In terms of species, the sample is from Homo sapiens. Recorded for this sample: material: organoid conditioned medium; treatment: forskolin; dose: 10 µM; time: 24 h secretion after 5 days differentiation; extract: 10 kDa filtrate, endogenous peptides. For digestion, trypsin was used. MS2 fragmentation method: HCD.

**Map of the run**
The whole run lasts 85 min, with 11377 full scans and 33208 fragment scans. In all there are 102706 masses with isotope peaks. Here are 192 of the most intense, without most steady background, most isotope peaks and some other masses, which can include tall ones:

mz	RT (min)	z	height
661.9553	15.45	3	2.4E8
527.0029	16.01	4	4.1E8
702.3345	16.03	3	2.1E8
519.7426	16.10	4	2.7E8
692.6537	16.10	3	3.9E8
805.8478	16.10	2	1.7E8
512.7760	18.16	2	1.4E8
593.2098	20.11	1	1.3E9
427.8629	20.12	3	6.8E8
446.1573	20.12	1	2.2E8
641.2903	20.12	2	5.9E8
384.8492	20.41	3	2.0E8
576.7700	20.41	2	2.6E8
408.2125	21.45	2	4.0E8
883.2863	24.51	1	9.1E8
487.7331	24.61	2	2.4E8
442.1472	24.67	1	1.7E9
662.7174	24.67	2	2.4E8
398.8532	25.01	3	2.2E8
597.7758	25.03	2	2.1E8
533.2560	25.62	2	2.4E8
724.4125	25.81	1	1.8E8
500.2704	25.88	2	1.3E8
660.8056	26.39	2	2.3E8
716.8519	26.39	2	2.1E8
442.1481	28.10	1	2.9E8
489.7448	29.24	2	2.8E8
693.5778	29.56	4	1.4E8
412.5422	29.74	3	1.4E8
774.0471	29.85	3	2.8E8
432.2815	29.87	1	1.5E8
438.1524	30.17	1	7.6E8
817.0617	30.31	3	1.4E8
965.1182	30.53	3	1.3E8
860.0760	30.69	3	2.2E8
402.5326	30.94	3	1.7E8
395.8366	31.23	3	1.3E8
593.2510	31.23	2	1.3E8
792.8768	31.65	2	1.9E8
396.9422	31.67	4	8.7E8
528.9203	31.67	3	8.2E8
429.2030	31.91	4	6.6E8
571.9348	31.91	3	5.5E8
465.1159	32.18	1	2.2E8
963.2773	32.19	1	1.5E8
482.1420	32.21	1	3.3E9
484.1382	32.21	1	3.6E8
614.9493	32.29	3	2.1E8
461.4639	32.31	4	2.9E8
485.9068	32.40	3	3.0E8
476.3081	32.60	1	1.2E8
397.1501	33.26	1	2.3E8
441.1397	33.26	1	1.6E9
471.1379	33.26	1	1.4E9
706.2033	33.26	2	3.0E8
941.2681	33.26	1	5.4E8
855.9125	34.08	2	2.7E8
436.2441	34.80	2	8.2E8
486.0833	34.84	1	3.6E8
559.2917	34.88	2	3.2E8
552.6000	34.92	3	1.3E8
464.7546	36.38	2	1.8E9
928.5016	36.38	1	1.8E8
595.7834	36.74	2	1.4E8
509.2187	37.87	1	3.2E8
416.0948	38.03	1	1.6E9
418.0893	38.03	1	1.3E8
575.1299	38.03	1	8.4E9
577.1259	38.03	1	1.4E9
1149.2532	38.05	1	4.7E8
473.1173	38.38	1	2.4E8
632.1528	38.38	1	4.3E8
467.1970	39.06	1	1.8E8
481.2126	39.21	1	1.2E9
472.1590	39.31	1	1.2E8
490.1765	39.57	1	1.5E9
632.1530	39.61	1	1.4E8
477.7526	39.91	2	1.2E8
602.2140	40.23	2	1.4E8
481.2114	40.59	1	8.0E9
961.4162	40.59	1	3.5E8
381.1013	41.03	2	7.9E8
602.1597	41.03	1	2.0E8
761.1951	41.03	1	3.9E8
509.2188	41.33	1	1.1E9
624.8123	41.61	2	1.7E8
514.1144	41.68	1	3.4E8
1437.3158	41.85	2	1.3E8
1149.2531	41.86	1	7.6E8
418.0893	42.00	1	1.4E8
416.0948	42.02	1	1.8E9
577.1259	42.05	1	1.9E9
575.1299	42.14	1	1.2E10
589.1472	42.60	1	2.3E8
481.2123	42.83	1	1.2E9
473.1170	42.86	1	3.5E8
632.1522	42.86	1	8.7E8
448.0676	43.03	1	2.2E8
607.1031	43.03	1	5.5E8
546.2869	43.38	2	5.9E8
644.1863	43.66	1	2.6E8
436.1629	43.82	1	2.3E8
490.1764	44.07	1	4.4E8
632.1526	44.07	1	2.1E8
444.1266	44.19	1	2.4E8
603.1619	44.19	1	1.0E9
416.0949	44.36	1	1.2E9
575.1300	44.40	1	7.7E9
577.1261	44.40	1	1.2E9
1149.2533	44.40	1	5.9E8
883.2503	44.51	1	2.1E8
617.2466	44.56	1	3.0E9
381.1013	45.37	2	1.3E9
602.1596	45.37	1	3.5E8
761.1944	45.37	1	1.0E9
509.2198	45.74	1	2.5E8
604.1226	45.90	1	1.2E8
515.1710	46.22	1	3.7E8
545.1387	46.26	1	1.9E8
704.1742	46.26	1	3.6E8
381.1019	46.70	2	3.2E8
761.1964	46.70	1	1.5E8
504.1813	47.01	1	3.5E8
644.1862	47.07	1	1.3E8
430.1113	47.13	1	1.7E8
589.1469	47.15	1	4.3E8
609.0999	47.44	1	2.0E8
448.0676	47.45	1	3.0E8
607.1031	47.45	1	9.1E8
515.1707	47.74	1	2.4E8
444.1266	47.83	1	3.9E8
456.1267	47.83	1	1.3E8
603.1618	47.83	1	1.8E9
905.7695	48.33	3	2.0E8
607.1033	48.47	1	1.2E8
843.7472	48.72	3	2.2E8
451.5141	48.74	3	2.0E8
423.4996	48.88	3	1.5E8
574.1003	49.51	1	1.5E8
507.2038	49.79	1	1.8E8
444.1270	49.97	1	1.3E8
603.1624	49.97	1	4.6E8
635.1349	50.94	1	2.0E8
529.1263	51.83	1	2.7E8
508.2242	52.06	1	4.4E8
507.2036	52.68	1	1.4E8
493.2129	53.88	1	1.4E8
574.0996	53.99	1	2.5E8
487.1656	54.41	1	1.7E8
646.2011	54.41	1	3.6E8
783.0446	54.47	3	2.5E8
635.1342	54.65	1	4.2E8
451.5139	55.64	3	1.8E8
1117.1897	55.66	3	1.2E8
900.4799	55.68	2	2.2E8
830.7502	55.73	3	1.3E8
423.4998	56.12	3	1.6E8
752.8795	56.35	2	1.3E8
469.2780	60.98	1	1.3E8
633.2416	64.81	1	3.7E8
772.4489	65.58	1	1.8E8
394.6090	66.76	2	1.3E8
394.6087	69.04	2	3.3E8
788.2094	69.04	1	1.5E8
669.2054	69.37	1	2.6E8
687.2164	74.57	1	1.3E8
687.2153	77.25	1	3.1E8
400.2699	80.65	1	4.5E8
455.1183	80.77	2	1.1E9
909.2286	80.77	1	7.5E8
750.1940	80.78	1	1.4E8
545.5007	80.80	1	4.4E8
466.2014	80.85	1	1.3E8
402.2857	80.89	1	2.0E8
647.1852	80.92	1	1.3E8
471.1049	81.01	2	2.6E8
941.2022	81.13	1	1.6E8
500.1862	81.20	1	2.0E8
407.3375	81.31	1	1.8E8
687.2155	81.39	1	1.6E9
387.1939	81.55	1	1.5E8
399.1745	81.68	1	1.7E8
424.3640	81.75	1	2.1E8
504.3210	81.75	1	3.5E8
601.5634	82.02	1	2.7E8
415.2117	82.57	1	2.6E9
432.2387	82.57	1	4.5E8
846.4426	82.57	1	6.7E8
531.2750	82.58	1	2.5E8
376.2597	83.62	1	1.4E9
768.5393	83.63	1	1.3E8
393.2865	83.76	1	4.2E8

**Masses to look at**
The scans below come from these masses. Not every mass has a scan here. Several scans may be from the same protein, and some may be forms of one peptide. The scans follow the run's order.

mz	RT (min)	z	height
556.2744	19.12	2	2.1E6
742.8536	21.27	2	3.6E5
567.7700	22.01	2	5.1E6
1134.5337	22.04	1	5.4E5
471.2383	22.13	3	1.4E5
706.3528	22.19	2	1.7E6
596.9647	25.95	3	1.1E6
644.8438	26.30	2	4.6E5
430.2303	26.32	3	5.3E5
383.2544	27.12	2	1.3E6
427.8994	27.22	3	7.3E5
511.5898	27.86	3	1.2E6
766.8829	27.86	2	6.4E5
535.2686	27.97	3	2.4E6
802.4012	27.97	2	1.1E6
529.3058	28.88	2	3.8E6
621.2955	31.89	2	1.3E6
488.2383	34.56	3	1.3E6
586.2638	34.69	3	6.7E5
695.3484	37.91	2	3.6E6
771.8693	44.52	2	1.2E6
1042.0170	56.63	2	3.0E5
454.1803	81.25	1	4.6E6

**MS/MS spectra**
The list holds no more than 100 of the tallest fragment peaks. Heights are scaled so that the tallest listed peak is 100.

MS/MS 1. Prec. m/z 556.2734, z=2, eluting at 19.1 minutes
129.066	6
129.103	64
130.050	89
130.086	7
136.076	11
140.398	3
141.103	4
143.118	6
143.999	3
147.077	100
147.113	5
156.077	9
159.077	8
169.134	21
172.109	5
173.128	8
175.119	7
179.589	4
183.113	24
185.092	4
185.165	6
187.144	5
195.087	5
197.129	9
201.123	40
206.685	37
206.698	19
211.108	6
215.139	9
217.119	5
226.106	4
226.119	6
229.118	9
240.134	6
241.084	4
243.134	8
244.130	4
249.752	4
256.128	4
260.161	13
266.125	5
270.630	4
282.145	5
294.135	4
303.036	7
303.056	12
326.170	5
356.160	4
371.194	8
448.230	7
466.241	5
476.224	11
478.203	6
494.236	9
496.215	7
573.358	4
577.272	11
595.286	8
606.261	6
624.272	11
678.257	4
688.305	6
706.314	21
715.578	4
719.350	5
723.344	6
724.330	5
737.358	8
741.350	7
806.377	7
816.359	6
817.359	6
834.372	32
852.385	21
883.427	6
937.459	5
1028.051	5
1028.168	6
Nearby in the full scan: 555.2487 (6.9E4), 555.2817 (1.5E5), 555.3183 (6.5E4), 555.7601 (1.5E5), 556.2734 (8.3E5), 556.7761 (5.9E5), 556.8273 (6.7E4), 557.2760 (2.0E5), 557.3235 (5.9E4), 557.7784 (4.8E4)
Rank 1: EVAGHTEQLQ
Posterior probability: 99%
Other candidates: none found
Source protein: Keratin, type I cytoskeletal 19 (KRT19, P08727) (or a close relative)
Marked peaks:
147.077	y1
260.161	y2
883.427	y8
229.118	b2
494.236	b5
595.286	b6
724.330	b7
852.385	b8
129.066	y1-H2O
130.050	y1-NH3
243.134	y2-NH3
371.194	y3-NH3
737.358	y6-H2O
211.108	b2-H2O
282.145	b3-H2O
476.224	b5-H2O
577.272	b6-H2O
706.314	b7-H2O
834.372	b8-H2O
201.123	a2
466.241	a5
195.087	int GH
266.125	int AGH
496.215	int HTEQ

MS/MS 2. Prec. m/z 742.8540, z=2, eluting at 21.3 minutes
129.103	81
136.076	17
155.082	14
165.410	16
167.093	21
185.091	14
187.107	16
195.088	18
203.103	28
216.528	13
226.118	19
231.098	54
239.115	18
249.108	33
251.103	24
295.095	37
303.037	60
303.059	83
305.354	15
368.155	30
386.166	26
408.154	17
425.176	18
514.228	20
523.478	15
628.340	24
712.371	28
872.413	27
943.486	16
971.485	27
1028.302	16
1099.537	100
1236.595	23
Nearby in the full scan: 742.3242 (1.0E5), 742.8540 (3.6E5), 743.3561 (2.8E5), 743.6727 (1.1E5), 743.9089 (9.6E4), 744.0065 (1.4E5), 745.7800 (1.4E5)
Rank 1: TEELNREVAGHTE
Posterior probability: 80%
Other candidates: something unlisted 20%
Source protein: Keratin, type I cytoskeletal 19 (KRT19, P08727) (or a close relative), if the peptide is right
Marked peaks:
249.108	y2
386.166	y3
514.228	y5
231.098	b2
872.413	b7
971.485	b8
1099.537	b10
1236.595	b11
368.155	y3-H2O
425.176	y4-H2O
203.103	a2
943.486	a8

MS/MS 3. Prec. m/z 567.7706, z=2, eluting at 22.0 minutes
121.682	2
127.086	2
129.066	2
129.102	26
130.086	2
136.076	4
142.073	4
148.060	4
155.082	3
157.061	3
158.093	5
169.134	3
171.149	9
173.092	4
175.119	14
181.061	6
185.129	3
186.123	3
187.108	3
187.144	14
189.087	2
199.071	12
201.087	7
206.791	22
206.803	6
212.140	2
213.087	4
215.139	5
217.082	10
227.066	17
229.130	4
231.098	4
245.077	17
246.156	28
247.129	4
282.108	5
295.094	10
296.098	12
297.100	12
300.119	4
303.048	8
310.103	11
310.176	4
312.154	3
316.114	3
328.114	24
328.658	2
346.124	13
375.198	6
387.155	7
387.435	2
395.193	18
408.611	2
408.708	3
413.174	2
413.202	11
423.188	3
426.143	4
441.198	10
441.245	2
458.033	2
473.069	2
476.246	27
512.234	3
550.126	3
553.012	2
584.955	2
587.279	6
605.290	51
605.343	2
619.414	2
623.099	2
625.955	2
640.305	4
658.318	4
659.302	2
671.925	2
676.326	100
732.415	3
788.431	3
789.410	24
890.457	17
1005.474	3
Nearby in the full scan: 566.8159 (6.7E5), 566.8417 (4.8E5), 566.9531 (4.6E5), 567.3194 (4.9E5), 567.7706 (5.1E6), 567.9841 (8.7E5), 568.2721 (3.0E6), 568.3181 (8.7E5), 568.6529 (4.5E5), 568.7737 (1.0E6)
Rank 1: EDTLAETEAR
Posterior probability: 99%
Other candidates: none found
Source protein: Keratin, type I cytoskeletal 19 (KRT19, P08727) (or a close relative)
Marked peaks:
175.119	y1
246.156	y2
375.198	y3
476.246	y4
605.290	y5
676.326	y6
789.410	y7
890.457	y8
245.077	b2
346.124	b3
158.093	y1-NH3
229.130	y2-NH3
587.279	y5-H2O
658.318	y6-H2O
659.302	y6-NH3
227.066	b2-H2O
328.114	b3-H2O
441.198	b4-H2O
512.234	b5-H2O
217.082	a2
173.092	int AE-CO
185.129	int LA
187.144	int TL-CO
201.087	int AE
213.087	int ET-H2O
215.139	int TL
231.098	int ET

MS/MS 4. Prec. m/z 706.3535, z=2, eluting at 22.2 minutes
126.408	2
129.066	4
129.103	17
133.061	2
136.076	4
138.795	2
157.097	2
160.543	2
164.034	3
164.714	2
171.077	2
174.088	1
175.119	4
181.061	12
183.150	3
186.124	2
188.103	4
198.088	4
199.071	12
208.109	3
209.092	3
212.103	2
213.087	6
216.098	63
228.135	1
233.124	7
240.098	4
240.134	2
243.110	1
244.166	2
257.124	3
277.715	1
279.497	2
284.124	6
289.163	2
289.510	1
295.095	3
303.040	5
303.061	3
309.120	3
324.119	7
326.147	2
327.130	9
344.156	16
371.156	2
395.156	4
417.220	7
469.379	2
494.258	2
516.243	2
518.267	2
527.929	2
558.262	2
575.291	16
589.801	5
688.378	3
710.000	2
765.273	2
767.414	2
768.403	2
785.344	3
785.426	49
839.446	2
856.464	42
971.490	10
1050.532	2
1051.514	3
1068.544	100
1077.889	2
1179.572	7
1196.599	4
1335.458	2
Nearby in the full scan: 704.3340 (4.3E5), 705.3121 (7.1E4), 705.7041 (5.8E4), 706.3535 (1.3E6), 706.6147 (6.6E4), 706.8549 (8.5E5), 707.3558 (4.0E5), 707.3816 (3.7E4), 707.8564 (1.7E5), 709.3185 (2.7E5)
Rank 1: SQQPDAPLGTGANR
Posterior probability: 99%
Other candidates: none found
Source protein: Gastrin (GAST, P01350)
Marked peaks:
175.119	y1
289.163	y2
417.220	y4
518.267	y5
575.291	y6
688.378	y7
785.426	y8
856.464	y9
971.490	y10
1068.544	y11
1196.599	y12
216.098	b2
344.156	b3
558.262	y6-NH3
767.414	y8-H2O
768.403	y8-NH3
1050.532	y11-H2O
1051.514	y11-NH3
1179.572	y12-NH3
589.801	y12-H2O++
198.088	b2-H2O
199.071	b2-NH3
326.147	b3-H2O
327.130	b3-NH3
188.103	a2
129.066	int GA
213.087	int PD
243.110	int GAN
257.124	int QQ
284.124	int PDA
494.258	int PDAPL

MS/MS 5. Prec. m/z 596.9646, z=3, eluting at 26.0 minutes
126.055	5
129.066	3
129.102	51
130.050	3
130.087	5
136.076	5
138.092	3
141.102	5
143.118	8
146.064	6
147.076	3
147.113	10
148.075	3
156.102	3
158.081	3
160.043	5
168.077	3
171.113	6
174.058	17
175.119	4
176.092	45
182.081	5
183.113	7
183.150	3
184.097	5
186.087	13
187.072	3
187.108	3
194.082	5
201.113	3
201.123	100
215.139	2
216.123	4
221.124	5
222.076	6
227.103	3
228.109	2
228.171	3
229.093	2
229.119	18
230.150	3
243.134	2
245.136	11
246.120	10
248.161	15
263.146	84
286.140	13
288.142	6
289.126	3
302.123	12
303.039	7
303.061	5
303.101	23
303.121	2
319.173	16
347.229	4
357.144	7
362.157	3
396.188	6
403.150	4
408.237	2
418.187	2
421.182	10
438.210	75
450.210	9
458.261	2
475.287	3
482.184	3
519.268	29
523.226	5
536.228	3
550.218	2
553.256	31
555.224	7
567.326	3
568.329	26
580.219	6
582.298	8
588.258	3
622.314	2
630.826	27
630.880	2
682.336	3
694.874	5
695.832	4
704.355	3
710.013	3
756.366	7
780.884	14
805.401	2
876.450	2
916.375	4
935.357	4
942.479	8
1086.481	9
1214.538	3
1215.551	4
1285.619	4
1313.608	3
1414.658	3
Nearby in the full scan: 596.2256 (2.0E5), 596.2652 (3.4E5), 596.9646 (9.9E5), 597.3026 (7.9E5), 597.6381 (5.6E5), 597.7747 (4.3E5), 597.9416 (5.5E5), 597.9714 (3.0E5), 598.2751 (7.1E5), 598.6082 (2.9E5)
Rank 1: DLGIENRDATNDQVTK
Posterior probability: 99%
Other candidates: none found
Source protein: Isocitrate dehydrogenase [NADP] cytoplasmic (IDH1, O75874)
Marked peaks:
147.113	y1
248.161	y2
347.229	y3
475.287	y4
704.355	y6
805.401	y7
876.450	y8
695.832	y12++
780.884	y14++
229.119	b2
286.140	b3
129.102	y1-H2O
130.087	y1-NH3
230.150	y2-H2O
458.261	y4-NH3
201.123	a2

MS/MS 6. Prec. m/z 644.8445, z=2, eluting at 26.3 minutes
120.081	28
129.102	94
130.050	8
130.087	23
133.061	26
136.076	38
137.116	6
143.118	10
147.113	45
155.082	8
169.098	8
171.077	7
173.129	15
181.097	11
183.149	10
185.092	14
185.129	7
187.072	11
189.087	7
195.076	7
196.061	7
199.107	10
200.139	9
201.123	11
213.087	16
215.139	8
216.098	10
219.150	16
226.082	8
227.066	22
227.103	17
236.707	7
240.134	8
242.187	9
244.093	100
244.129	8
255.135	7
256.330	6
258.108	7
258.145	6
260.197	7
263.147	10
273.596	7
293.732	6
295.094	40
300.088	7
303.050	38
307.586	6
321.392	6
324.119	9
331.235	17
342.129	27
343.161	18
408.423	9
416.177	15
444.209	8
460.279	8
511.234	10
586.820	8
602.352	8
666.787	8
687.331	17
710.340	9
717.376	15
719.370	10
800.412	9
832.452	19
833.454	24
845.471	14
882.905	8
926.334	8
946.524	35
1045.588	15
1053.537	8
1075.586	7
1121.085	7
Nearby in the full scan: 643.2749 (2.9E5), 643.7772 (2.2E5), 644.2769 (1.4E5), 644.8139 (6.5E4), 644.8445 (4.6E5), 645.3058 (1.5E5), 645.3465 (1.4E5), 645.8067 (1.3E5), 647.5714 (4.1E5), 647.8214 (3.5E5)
Rank 1: DQVTKDAAEAIK
Posterior probability: 99%
Other candidates: none found
Source protein: Isocitrate dehydrogenase [NADP] cytoplasmic (IDH1, O75874)
Marked peaks:
147.113	y1
260.197	y2
331.235	y3
460.279	y4
602.352	y6
717.376	y7
845.471	y8
946.524	y9
1045.588	y10
244.093	b2
343.161	b3
444.209	b4
687.331	b6
129.102	y1-H2O
130.087	y1-NH3
242.187	y2-H2O
226.082	b2-H2O
227.066	b2-NH3
216.098	a2
258.108	int DAA

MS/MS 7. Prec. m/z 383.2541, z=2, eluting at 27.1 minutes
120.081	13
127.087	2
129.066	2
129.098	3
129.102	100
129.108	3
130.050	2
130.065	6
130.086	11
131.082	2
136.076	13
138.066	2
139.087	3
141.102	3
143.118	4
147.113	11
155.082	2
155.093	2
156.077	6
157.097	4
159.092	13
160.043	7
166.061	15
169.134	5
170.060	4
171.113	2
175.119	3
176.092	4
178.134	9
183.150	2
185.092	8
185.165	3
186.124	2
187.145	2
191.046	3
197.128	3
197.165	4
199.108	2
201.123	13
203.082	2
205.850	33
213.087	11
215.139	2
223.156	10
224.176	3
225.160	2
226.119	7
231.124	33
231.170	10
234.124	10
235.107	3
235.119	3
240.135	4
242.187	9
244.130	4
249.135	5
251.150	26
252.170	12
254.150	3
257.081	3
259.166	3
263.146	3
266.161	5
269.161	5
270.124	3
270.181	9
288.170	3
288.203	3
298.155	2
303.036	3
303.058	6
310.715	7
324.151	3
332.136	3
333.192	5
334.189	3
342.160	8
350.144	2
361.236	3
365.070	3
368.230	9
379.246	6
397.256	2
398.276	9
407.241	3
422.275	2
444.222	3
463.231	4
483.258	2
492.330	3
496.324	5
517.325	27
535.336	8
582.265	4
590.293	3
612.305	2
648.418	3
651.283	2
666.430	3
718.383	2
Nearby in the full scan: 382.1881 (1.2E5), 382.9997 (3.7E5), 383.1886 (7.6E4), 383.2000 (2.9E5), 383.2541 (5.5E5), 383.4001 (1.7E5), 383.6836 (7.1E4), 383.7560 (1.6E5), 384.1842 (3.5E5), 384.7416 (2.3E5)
Rank 1: VAVHLVK
Posterior probability: 80%
Other candidates: something unlisted 20%
Source protein: C-C chemokine receptor type 1 (CCR1, P32246), if the peptide is right
Marked peaks:
147.113	y1
496.324	y4
666.430	y6
171.113	b2
270.181	b3
407.241	b4
129.102	y1-H2O
130.086	y1-NH3
252.170	b3-H2O
143.118	a2
242.187	a3
379.246	a4

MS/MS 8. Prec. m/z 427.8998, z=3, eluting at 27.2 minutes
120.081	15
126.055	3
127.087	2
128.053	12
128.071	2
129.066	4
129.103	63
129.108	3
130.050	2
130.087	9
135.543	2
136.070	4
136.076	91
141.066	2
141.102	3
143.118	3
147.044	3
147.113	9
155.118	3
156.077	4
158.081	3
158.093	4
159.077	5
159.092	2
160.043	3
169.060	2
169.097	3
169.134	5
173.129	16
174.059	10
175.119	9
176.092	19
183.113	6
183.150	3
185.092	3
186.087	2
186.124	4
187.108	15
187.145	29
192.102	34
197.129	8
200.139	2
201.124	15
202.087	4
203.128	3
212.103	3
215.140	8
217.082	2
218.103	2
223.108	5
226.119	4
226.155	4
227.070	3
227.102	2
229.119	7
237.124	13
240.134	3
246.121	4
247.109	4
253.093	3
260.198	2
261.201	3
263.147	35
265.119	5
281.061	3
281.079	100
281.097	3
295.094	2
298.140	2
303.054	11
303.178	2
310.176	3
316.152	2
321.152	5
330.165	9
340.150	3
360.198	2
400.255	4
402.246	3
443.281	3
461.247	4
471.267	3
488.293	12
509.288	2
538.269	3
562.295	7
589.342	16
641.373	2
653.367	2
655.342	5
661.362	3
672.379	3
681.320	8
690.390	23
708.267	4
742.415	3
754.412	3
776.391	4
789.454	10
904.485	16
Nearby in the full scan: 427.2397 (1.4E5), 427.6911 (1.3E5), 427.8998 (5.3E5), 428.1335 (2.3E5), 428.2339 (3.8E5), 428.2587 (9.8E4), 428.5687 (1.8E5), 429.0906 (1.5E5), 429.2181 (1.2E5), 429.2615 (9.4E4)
Rank 1: YTLDVTTGQRK
Posterior probability: 99%
Other candidates: none found
Source protein: Heterogeneous nuclear ribonucleoprotein R (HNRNPR, O43390) (or a close relative)
Marked peaks:
147.113	y1
488.293	y4
589.342	y5
690.390	y6
789.454	y7
904.485	y8
509.288	y9++
265.119	b2
129.103	y1-H2O
130.087	y1-NH3
471.267	y4-NH3
672.379	y6-H2O
247.109	b2-H2O
776.391	b7-H2O
237.124	a2
298.140	int DVT-H2O
316.152	int DVT
330.165	int TLD
136.076	Imm-Y

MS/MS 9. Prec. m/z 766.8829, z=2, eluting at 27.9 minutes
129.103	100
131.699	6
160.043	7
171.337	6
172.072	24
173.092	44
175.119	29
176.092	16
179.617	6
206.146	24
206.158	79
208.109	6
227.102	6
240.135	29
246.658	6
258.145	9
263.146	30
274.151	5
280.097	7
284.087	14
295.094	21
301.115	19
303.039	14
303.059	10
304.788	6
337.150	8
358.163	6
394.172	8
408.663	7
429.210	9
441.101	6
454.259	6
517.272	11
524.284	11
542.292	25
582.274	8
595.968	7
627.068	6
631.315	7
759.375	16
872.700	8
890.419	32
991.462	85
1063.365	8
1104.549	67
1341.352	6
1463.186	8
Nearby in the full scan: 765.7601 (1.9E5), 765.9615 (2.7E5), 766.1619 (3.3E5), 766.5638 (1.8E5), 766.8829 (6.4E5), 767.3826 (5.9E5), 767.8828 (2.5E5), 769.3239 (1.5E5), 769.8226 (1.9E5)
Rank 1: GNEKLTMQNLNDR
Posterior probability: 90%
Other candidates: GNEKITMQNLNDR 10%
I/L variants: identical fragment masses.
Source protein: Keratin, type I cytoskeletal 19 (KRT19, P08727) (or a close relative)
Marked peaks under the best match:
175.119	y1
517.272	y4
631.315	y5
759.375	y6
890.419	y7
991.462	y8
1104.549	y9
172.072	b2
301.115	b3
429.210	b4
542.292	b5
284.087	b3-NH3
524.284	b5-H2O

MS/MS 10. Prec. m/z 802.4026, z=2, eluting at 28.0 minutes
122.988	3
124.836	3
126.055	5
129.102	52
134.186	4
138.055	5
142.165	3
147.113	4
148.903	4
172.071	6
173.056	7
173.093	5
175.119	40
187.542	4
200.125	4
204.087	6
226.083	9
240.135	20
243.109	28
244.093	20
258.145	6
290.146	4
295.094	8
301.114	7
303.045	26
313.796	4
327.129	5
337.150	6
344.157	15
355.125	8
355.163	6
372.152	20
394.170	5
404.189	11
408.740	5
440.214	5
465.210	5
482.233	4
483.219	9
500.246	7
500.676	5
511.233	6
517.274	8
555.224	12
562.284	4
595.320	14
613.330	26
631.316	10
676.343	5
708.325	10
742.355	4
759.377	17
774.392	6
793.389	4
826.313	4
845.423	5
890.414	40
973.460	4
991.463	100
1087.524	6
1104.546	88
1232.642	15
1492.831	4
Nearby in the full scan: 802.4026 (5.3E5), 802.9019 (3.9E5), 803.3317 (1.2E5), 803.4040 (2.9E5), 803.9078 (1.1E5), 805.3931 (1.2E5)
Against scan 9, the neutral mass is about 71.04 Da heavier. Recurring here: scan 9's y1, y4, y5, y6, y7, y8 and y9. Moved by the same mass: scan 9's b2 to 243.109 (b3 here), b3 to 372.152 (b4 here), b4 to 500.246 (b5 here), b5 to 613.330 (b6 here).
Rank 1: AGNEKLTMQNLNDR
Posterior probability: 99%
Other candidates: none found
Source protein: Keratin, type I cytoskeletal 19 (KRT19, P08727) (or a close relative)
Marked peaks:
175.119	y1
290.146	y2
404.189	y3
517.274	y4
631.316	y5
759.377	y6
890.414	y7
991.463	y8
1104.546	y9
1232.642	y10
243.109	b3
372.152	b4
500.246	b5
613.330	b6
845.423	b8
1087.524	b10
742.355	y6-NH3
226.083	b3-NH3
355.125	b4-NH3
482.233	b5-H2O
483.219	b5-NH3
595.320	b6-H2O
344.157	a4
793.389	precursor-H2O++
172.071	int GN
240.135	int EK-H2O
244.093	int NE
258.145	int EK
301.114	int GNE

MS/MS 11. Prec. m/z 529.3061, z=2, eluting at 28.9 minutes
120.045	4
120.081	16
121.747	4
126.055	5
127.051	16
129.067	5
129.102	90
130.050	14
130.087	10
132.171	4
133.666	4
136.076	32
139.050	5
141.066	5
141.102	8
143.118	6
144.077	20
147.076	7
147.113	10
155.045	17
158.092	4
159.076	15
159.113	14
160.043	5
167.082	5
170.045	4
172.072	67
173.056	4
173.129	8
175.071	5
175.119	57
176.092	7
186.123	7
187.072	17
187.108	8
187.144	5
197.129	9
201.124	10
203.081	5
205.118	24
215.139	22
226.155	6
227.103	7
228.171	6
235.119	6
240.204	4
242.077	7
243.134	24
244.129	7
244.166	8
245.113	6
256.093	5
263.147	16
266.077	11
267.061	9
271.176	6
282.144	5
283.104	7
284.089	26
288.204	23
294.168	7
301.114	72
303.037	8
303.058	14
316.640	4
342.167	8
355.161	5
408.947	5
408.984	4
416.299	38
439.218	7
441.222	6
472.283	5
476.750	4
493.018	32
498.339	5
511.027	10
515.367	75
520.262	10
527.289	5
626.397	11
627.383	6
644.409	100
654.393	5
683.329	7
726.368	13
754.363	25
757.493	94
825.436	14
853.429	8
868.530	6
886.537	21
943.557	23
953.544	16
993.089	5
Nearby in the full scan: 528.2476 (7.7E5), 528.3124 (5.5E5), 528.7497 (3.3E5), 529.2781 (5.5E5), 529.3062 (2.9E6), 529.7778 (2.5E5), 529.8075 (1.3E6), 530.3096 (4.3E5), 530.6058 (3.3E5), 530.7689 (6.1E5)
Rank 1: NGELEVKIR
Posterior probability: 99%
Other candidates: none found
Source protein: Keratin, type I cytoskeletal 19 (KRT19, P08727) (or a close relative)
Marked peaks:
175.119	y1
288.204	y2
416.299	y3
515.367	y4
644.409	y5
757.493	y6
886.537	y7
943.557	y8
472.283	y8++
172.072	b2
301.114	b3
158.092	y1-NH3
271.176	y2-NH3
498.339	y4-NH3
626.397	y5-H2O
627.383	y5-NH3
868.530	y7-H2O
155.045	b2-NH3
283.104	b3-H2O
284.089	b3-NH3
144.077	a2
159.076	int GE-CO
187.072	int GE
215.139	int EL-CO
228.171	int VK
243.134	int EL

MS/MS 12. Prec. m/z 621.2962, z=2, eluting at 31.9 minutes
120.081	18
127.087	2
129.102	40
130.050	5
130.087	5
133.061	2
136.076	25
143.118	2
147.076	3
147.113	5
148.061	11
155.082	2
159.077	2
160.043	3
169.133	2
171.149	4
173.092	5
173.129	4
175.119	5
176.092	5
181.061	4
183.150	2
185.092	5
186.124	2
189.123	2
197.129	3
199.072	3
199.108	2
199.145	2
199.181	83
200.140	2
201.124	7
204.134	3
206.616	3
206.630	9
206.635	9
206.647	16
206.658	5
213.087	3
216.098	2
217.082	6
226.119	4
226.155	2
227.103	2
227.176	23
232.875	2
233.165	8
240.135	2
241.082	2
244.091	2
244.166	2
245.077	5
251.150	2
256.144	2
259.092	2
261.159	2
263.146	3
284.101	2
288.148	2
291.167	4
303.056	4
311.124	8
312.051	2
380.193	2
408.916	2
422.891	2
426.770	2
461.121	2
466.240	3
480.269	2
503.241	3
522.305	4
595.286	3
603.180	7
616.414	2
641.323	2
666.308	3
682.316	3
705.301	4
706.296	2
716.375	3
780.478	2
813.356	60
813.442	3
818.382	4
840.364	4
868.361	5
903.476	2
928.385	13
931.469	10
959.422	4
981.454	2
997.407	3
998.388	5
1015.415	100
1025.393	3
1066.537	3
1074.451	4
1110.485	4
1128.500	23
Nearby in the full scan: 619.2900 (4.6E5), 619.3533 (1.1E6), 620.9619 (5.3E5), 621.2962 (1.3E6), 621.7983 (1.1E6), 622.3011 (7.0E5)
Rank 1: ILSDMRSQYE
Posterior probability: 99%
Other candidates: none found
Source protein: Keratin, type I cytoskeletal 19 (KRT19, P08727) (or a close relative)
Marked peaks:
148.061	y1
311.124	y2
682.316	y5
813.356	y6
928.385	y7
1015.415	y8
1128.500	y9
227.176	b2
716.375	b6
931.469	b8
466.240	b8++
130.050	y1-H2O
997.407	y8-H2O
998.388	y8-NH3
1110.485	y9-H2O
199.181	a2
903.476	a8
173.129	int LS-CO
201.124	int LS
216.098	int SQ
288.148	int MR
503.241	int MRSQ
136.076	Imm-Y

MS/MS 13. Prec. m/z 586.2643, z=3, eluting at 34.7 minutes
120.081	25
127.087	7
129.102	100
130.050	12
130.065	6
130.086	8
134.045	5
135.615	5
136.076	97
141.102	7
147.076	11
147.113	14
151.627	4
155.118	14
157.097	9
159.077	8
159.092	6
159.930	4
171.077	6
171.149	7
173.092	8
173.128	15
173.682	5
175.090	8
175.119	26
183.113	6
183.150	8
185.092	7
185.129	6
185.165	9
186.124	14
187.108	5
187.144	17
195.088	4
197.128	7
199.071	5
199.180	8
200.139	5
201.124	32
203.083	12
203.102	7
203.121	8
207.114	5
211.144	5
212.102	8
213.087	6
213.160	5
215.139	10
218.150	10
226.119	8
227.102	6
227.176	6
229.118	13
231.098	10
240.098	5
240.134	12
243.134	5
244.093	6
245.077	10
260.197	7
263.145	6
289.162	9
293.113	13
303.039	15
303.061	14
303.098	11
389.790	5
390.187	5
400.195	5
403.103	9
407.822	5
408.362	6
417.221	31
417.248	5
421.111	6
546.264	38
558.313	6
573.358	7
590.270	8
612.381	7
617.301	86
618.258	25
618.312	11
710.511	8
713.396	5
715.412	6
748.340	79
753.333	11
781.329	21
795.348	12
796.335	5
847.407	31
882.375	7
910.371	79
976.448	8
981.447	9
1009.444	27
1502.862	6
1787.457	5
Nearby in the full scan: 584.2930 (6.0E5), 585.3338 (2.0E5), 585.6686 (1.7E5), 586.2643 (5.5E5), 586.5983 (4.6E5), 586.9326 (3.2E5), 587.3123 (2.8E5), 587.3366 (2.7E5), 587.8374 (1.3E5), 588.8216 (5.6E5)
Rank 1: DMRSQYEVMAEQNR
Posterior probability: 99%
Other candidates: none found
Source protein: Keratin, type I cytoskeletal 19 (KRT19, P08727) (or a close relative)
Marked peaks:
175.119	y1
289.162	y2
417.221	y3
546.264	y4
617.301	y5
748.340	y6
847.407	y7
976.448	y8
781.329	b6
910.371	b7
1009.444	b8
400.195	y3-NH3
753.333	a6
882.375	a7
981.447	a8
175.090	int MA-CO
201.124	int EV-CO
203.083	int MA
229.118	int EV
293.113	int YE
136.076	Imm-Y

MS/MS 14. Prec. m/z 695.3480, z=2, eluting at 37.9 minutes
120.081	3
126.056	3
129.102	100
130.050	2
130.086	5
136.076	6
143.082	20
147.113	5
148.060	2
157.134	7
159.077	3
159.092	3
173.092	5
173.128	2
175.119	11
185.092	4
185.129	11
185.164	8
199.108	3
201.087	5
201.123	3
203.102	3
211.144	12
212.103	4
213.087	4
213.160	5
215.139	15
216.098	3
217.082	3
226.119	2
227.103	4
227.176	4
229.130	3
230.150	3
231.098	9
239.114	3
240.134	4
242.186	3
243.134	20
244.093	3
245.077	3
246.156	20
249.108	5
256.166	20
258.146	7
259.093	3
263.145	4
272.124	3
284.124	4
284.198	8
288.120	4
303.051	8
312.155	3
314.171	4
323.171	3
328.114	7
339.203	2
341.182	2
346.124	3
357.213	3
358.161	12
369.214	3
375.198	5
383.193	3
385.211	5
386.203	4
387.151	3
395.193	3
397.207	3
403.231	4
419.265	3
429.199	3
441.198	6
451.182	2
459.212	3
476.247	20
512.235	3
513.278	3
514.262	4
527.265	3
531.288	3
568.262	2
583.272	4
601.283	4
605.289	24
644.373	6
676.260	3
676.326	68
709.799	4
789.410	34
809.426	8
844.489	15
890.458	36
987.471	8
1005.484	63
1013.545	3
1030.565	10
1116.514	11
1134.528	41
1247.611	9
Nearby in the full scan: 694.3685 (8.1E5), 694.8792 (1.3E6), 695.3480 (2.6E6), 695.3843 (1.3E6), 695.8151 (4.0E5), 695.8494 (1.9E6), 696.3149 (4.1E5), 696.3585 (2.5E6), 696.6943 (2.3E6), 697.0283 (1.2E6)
Relative to scan 3, the neutral mass is about 255.15 Da heavier. Shared peaks include scan 3's y1, y2, y3, y4, y5, y6, y7 and y8. Moved by the same mass: scan 3's b3 to 601.283 (b6 here).
Rank 1: AALEDTLAETEAR
Posterior probability: 99%
Other candidates: none found
Source protein: Keratin, type I cytoskeletal 19 (KRT19, P08727) (or a close relative)
Marked peaks:
175.119	y1
246.156	y2
375.198	y3
476.247	y4
605.289	y5
676.326	y6
789.410	y7
890.458	y8
1005.484	y9
1134.528	y10
1247.611	y11
143.082	b2
256.166	b3
385.211	b4
601.283	b6
229.130	y2-NH3
386.203	y7-H2O++
987.471	y9-H2O
1116.514	y10-H2O
583.272	b6-H2O
357.213	a4
157.134	int AL-CO
173.092	int AE-CO
185.129	int AL
201.087	int AE
203.102	int ET-CO
213.087	int ET-H2O
215.139	int TL
217.082	int DT
231.098	int ET
243.134	int LE
245.077	int ED
314.171	int ALE
328.114	int EDT-H2O
346.124	int EDT
358.161	int LED
429.199	int ALED
459.212	int LEDT

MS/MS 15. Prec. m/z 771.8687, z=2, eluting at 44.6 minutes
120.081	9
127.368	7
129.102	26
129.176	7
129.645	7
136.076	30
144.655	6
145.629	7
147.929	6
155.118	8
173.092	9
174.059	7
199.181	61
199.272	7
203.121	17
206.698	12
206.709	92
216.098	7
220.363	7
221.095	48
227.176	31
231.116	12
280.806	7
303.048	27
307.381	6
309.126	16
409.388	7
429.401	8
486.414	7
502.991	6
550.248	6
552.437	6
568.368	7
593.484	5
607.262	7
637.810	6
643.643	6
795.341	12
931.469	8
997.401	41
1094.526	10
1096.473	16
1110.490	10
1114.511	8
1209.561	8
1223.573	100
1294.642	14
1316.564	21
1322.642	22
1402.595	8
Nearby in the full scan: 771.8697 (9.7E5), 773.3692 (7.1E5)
Against scan 12, this peptide measures about 301.14 Da heavier. Recurring here: that scan's b2 and b8. Moved by the same mass: that scan's y6 to 1114.511 (y9 here), y8 to 1316.564 (y11 here).
Rank 1: ILSDMRSQYEVMA
Posterior probability: 99%
Other candidates: none found
Source protein: Keratin, type I cytoskeletal 19 (KRT19, P08727) (or a close relative)
Marked peaks:
221.095	y2
1114.511	y9
1316.564	y11
227.176	b2
931.469	b8
1094.526	b9
1223.573	b10
1322.642	b11
199.181	a2
1294.642	a11
203.121	int VM-CO
216.098	int SQ
231.116	int VM
136.076	Imm-Y

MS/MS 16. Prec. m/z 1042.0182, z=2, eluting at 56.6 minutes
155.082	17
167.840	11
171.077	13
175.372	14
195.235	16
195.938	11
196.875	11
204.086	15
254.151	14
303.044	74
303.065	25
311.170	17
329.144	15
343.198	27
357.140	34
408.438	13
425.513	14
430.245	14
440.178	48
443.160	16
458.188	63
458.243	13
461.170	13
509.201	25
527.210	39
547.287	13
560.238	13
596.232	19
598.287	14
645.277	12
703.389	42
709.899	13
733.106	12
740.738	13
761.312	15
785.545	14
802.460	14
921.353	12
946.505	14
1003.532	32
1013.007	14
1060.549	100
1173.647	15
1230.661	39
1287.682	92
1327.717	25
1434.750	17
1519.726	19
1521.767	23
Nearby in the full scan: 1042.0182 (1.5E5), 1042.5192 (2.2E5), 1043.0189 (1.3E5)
Rank 1: QSSATSSFGGLGGGSVRFGPGVA
Posterior probability: 99%
Other candidates: none found
Source protein: Keratin, type I cytoskeletal 19 (KRT19, P08727) (or a close relative)
Marked peaks:
343.198	y4
547.287	y6
703.389	y7
802.460	y8
946.505	y10
1003.532	y11
1060.549	y12
1173.647	y13
1230.661	y14
1287.682	y15
1434.750	y16
357.140	b4-NH3
458.188	b5-NH3
1519.726	b17-NH3
155.082	int GP
254.151	int PGV
311.170	int GPGV

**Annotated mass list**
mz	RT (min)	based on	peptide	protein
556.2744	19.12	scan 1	EVAGHTEQLQ	KRT19 (or a close relative)
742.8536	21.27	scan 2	TEELNREVAGHTE (uncertain)	KRT19 (or a close relative), if the peptide is right
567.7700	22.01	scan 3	EDTLAETEAR	KRT19 (or a close relative)
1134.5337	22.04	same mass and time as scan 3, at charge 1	EDTLAETEAR	KRT19 (or a close relative)
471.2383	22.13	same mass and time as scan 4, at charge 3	SQQPDAPLGTGANR	GAST
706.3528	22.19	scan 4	SQQPDAPLGTGANR	GAST
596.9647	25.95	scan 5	DLGIENRDATNDQVTK	IDH1
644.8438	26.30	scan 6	DQVTKDAAEAIK	IDH1
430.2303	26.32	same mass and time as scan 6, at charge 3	DQVTKDAAEAIK	IDH1
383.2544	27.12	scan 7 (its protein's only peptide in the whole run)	VAVHLVK (uncertain)	CCR1, if the peptide is right (rests on one peptide)
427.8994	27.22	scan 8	YTLDVTTGQRK	HNRNPR (or a close relative)
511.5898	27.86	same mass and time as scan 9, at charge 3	GNEKLTMQNLNDR	KRT19 (or a close relative)
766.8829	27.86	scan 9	GNEKLTMQNLNDR	KRT19 (or a close relative)
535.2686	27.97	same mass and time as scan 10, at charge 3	AGNEKLTMQNLNDR	KRT19 (or a close relative)
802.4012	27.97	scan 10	AGNEKLTMQNLNDR	KRT19 (or a close relative)
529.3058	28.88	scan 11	NGELEVKIR	KRT19 (or a close relative)
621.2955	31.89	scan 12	ILSDMRSQYE	KRT19 (or a close relative)
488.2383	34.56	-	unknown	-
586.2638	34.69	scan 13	DMRSQYEVMAEQNR	KRT19 (or a close relative)
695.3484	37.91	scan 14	AALEDTLAETEAR	KRT19 (or a close relative)
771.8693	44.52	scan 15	ILSDMRSQYEVMA	KRT19 (or a close relative)
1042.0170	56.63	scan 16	QSSATSSFGGLGGGSVRFGPGVA	KRT19 (or a close relative)
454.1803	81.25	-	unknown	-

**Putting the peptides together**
- Scans 1, 3, 9, 10, 11, 12, 13, 14, 15 and 16: 10 peptides of Keratin, type I cytoskeletal 19 (KRT19, P08727). These scans cover residues 8-30, 77-90, 105-113, 248-264, 281-290 and 318-330 of its 400 residues. 1 of the peptides could also come from a close relative. Scan 2 may belong here too.
- Scans 5 and 6: 2 peptides of Isocitrate dehydrogenase [NADP] cytoplasmic (IDH1, O75874). These scans cover residues 43-65 of its 414 residues.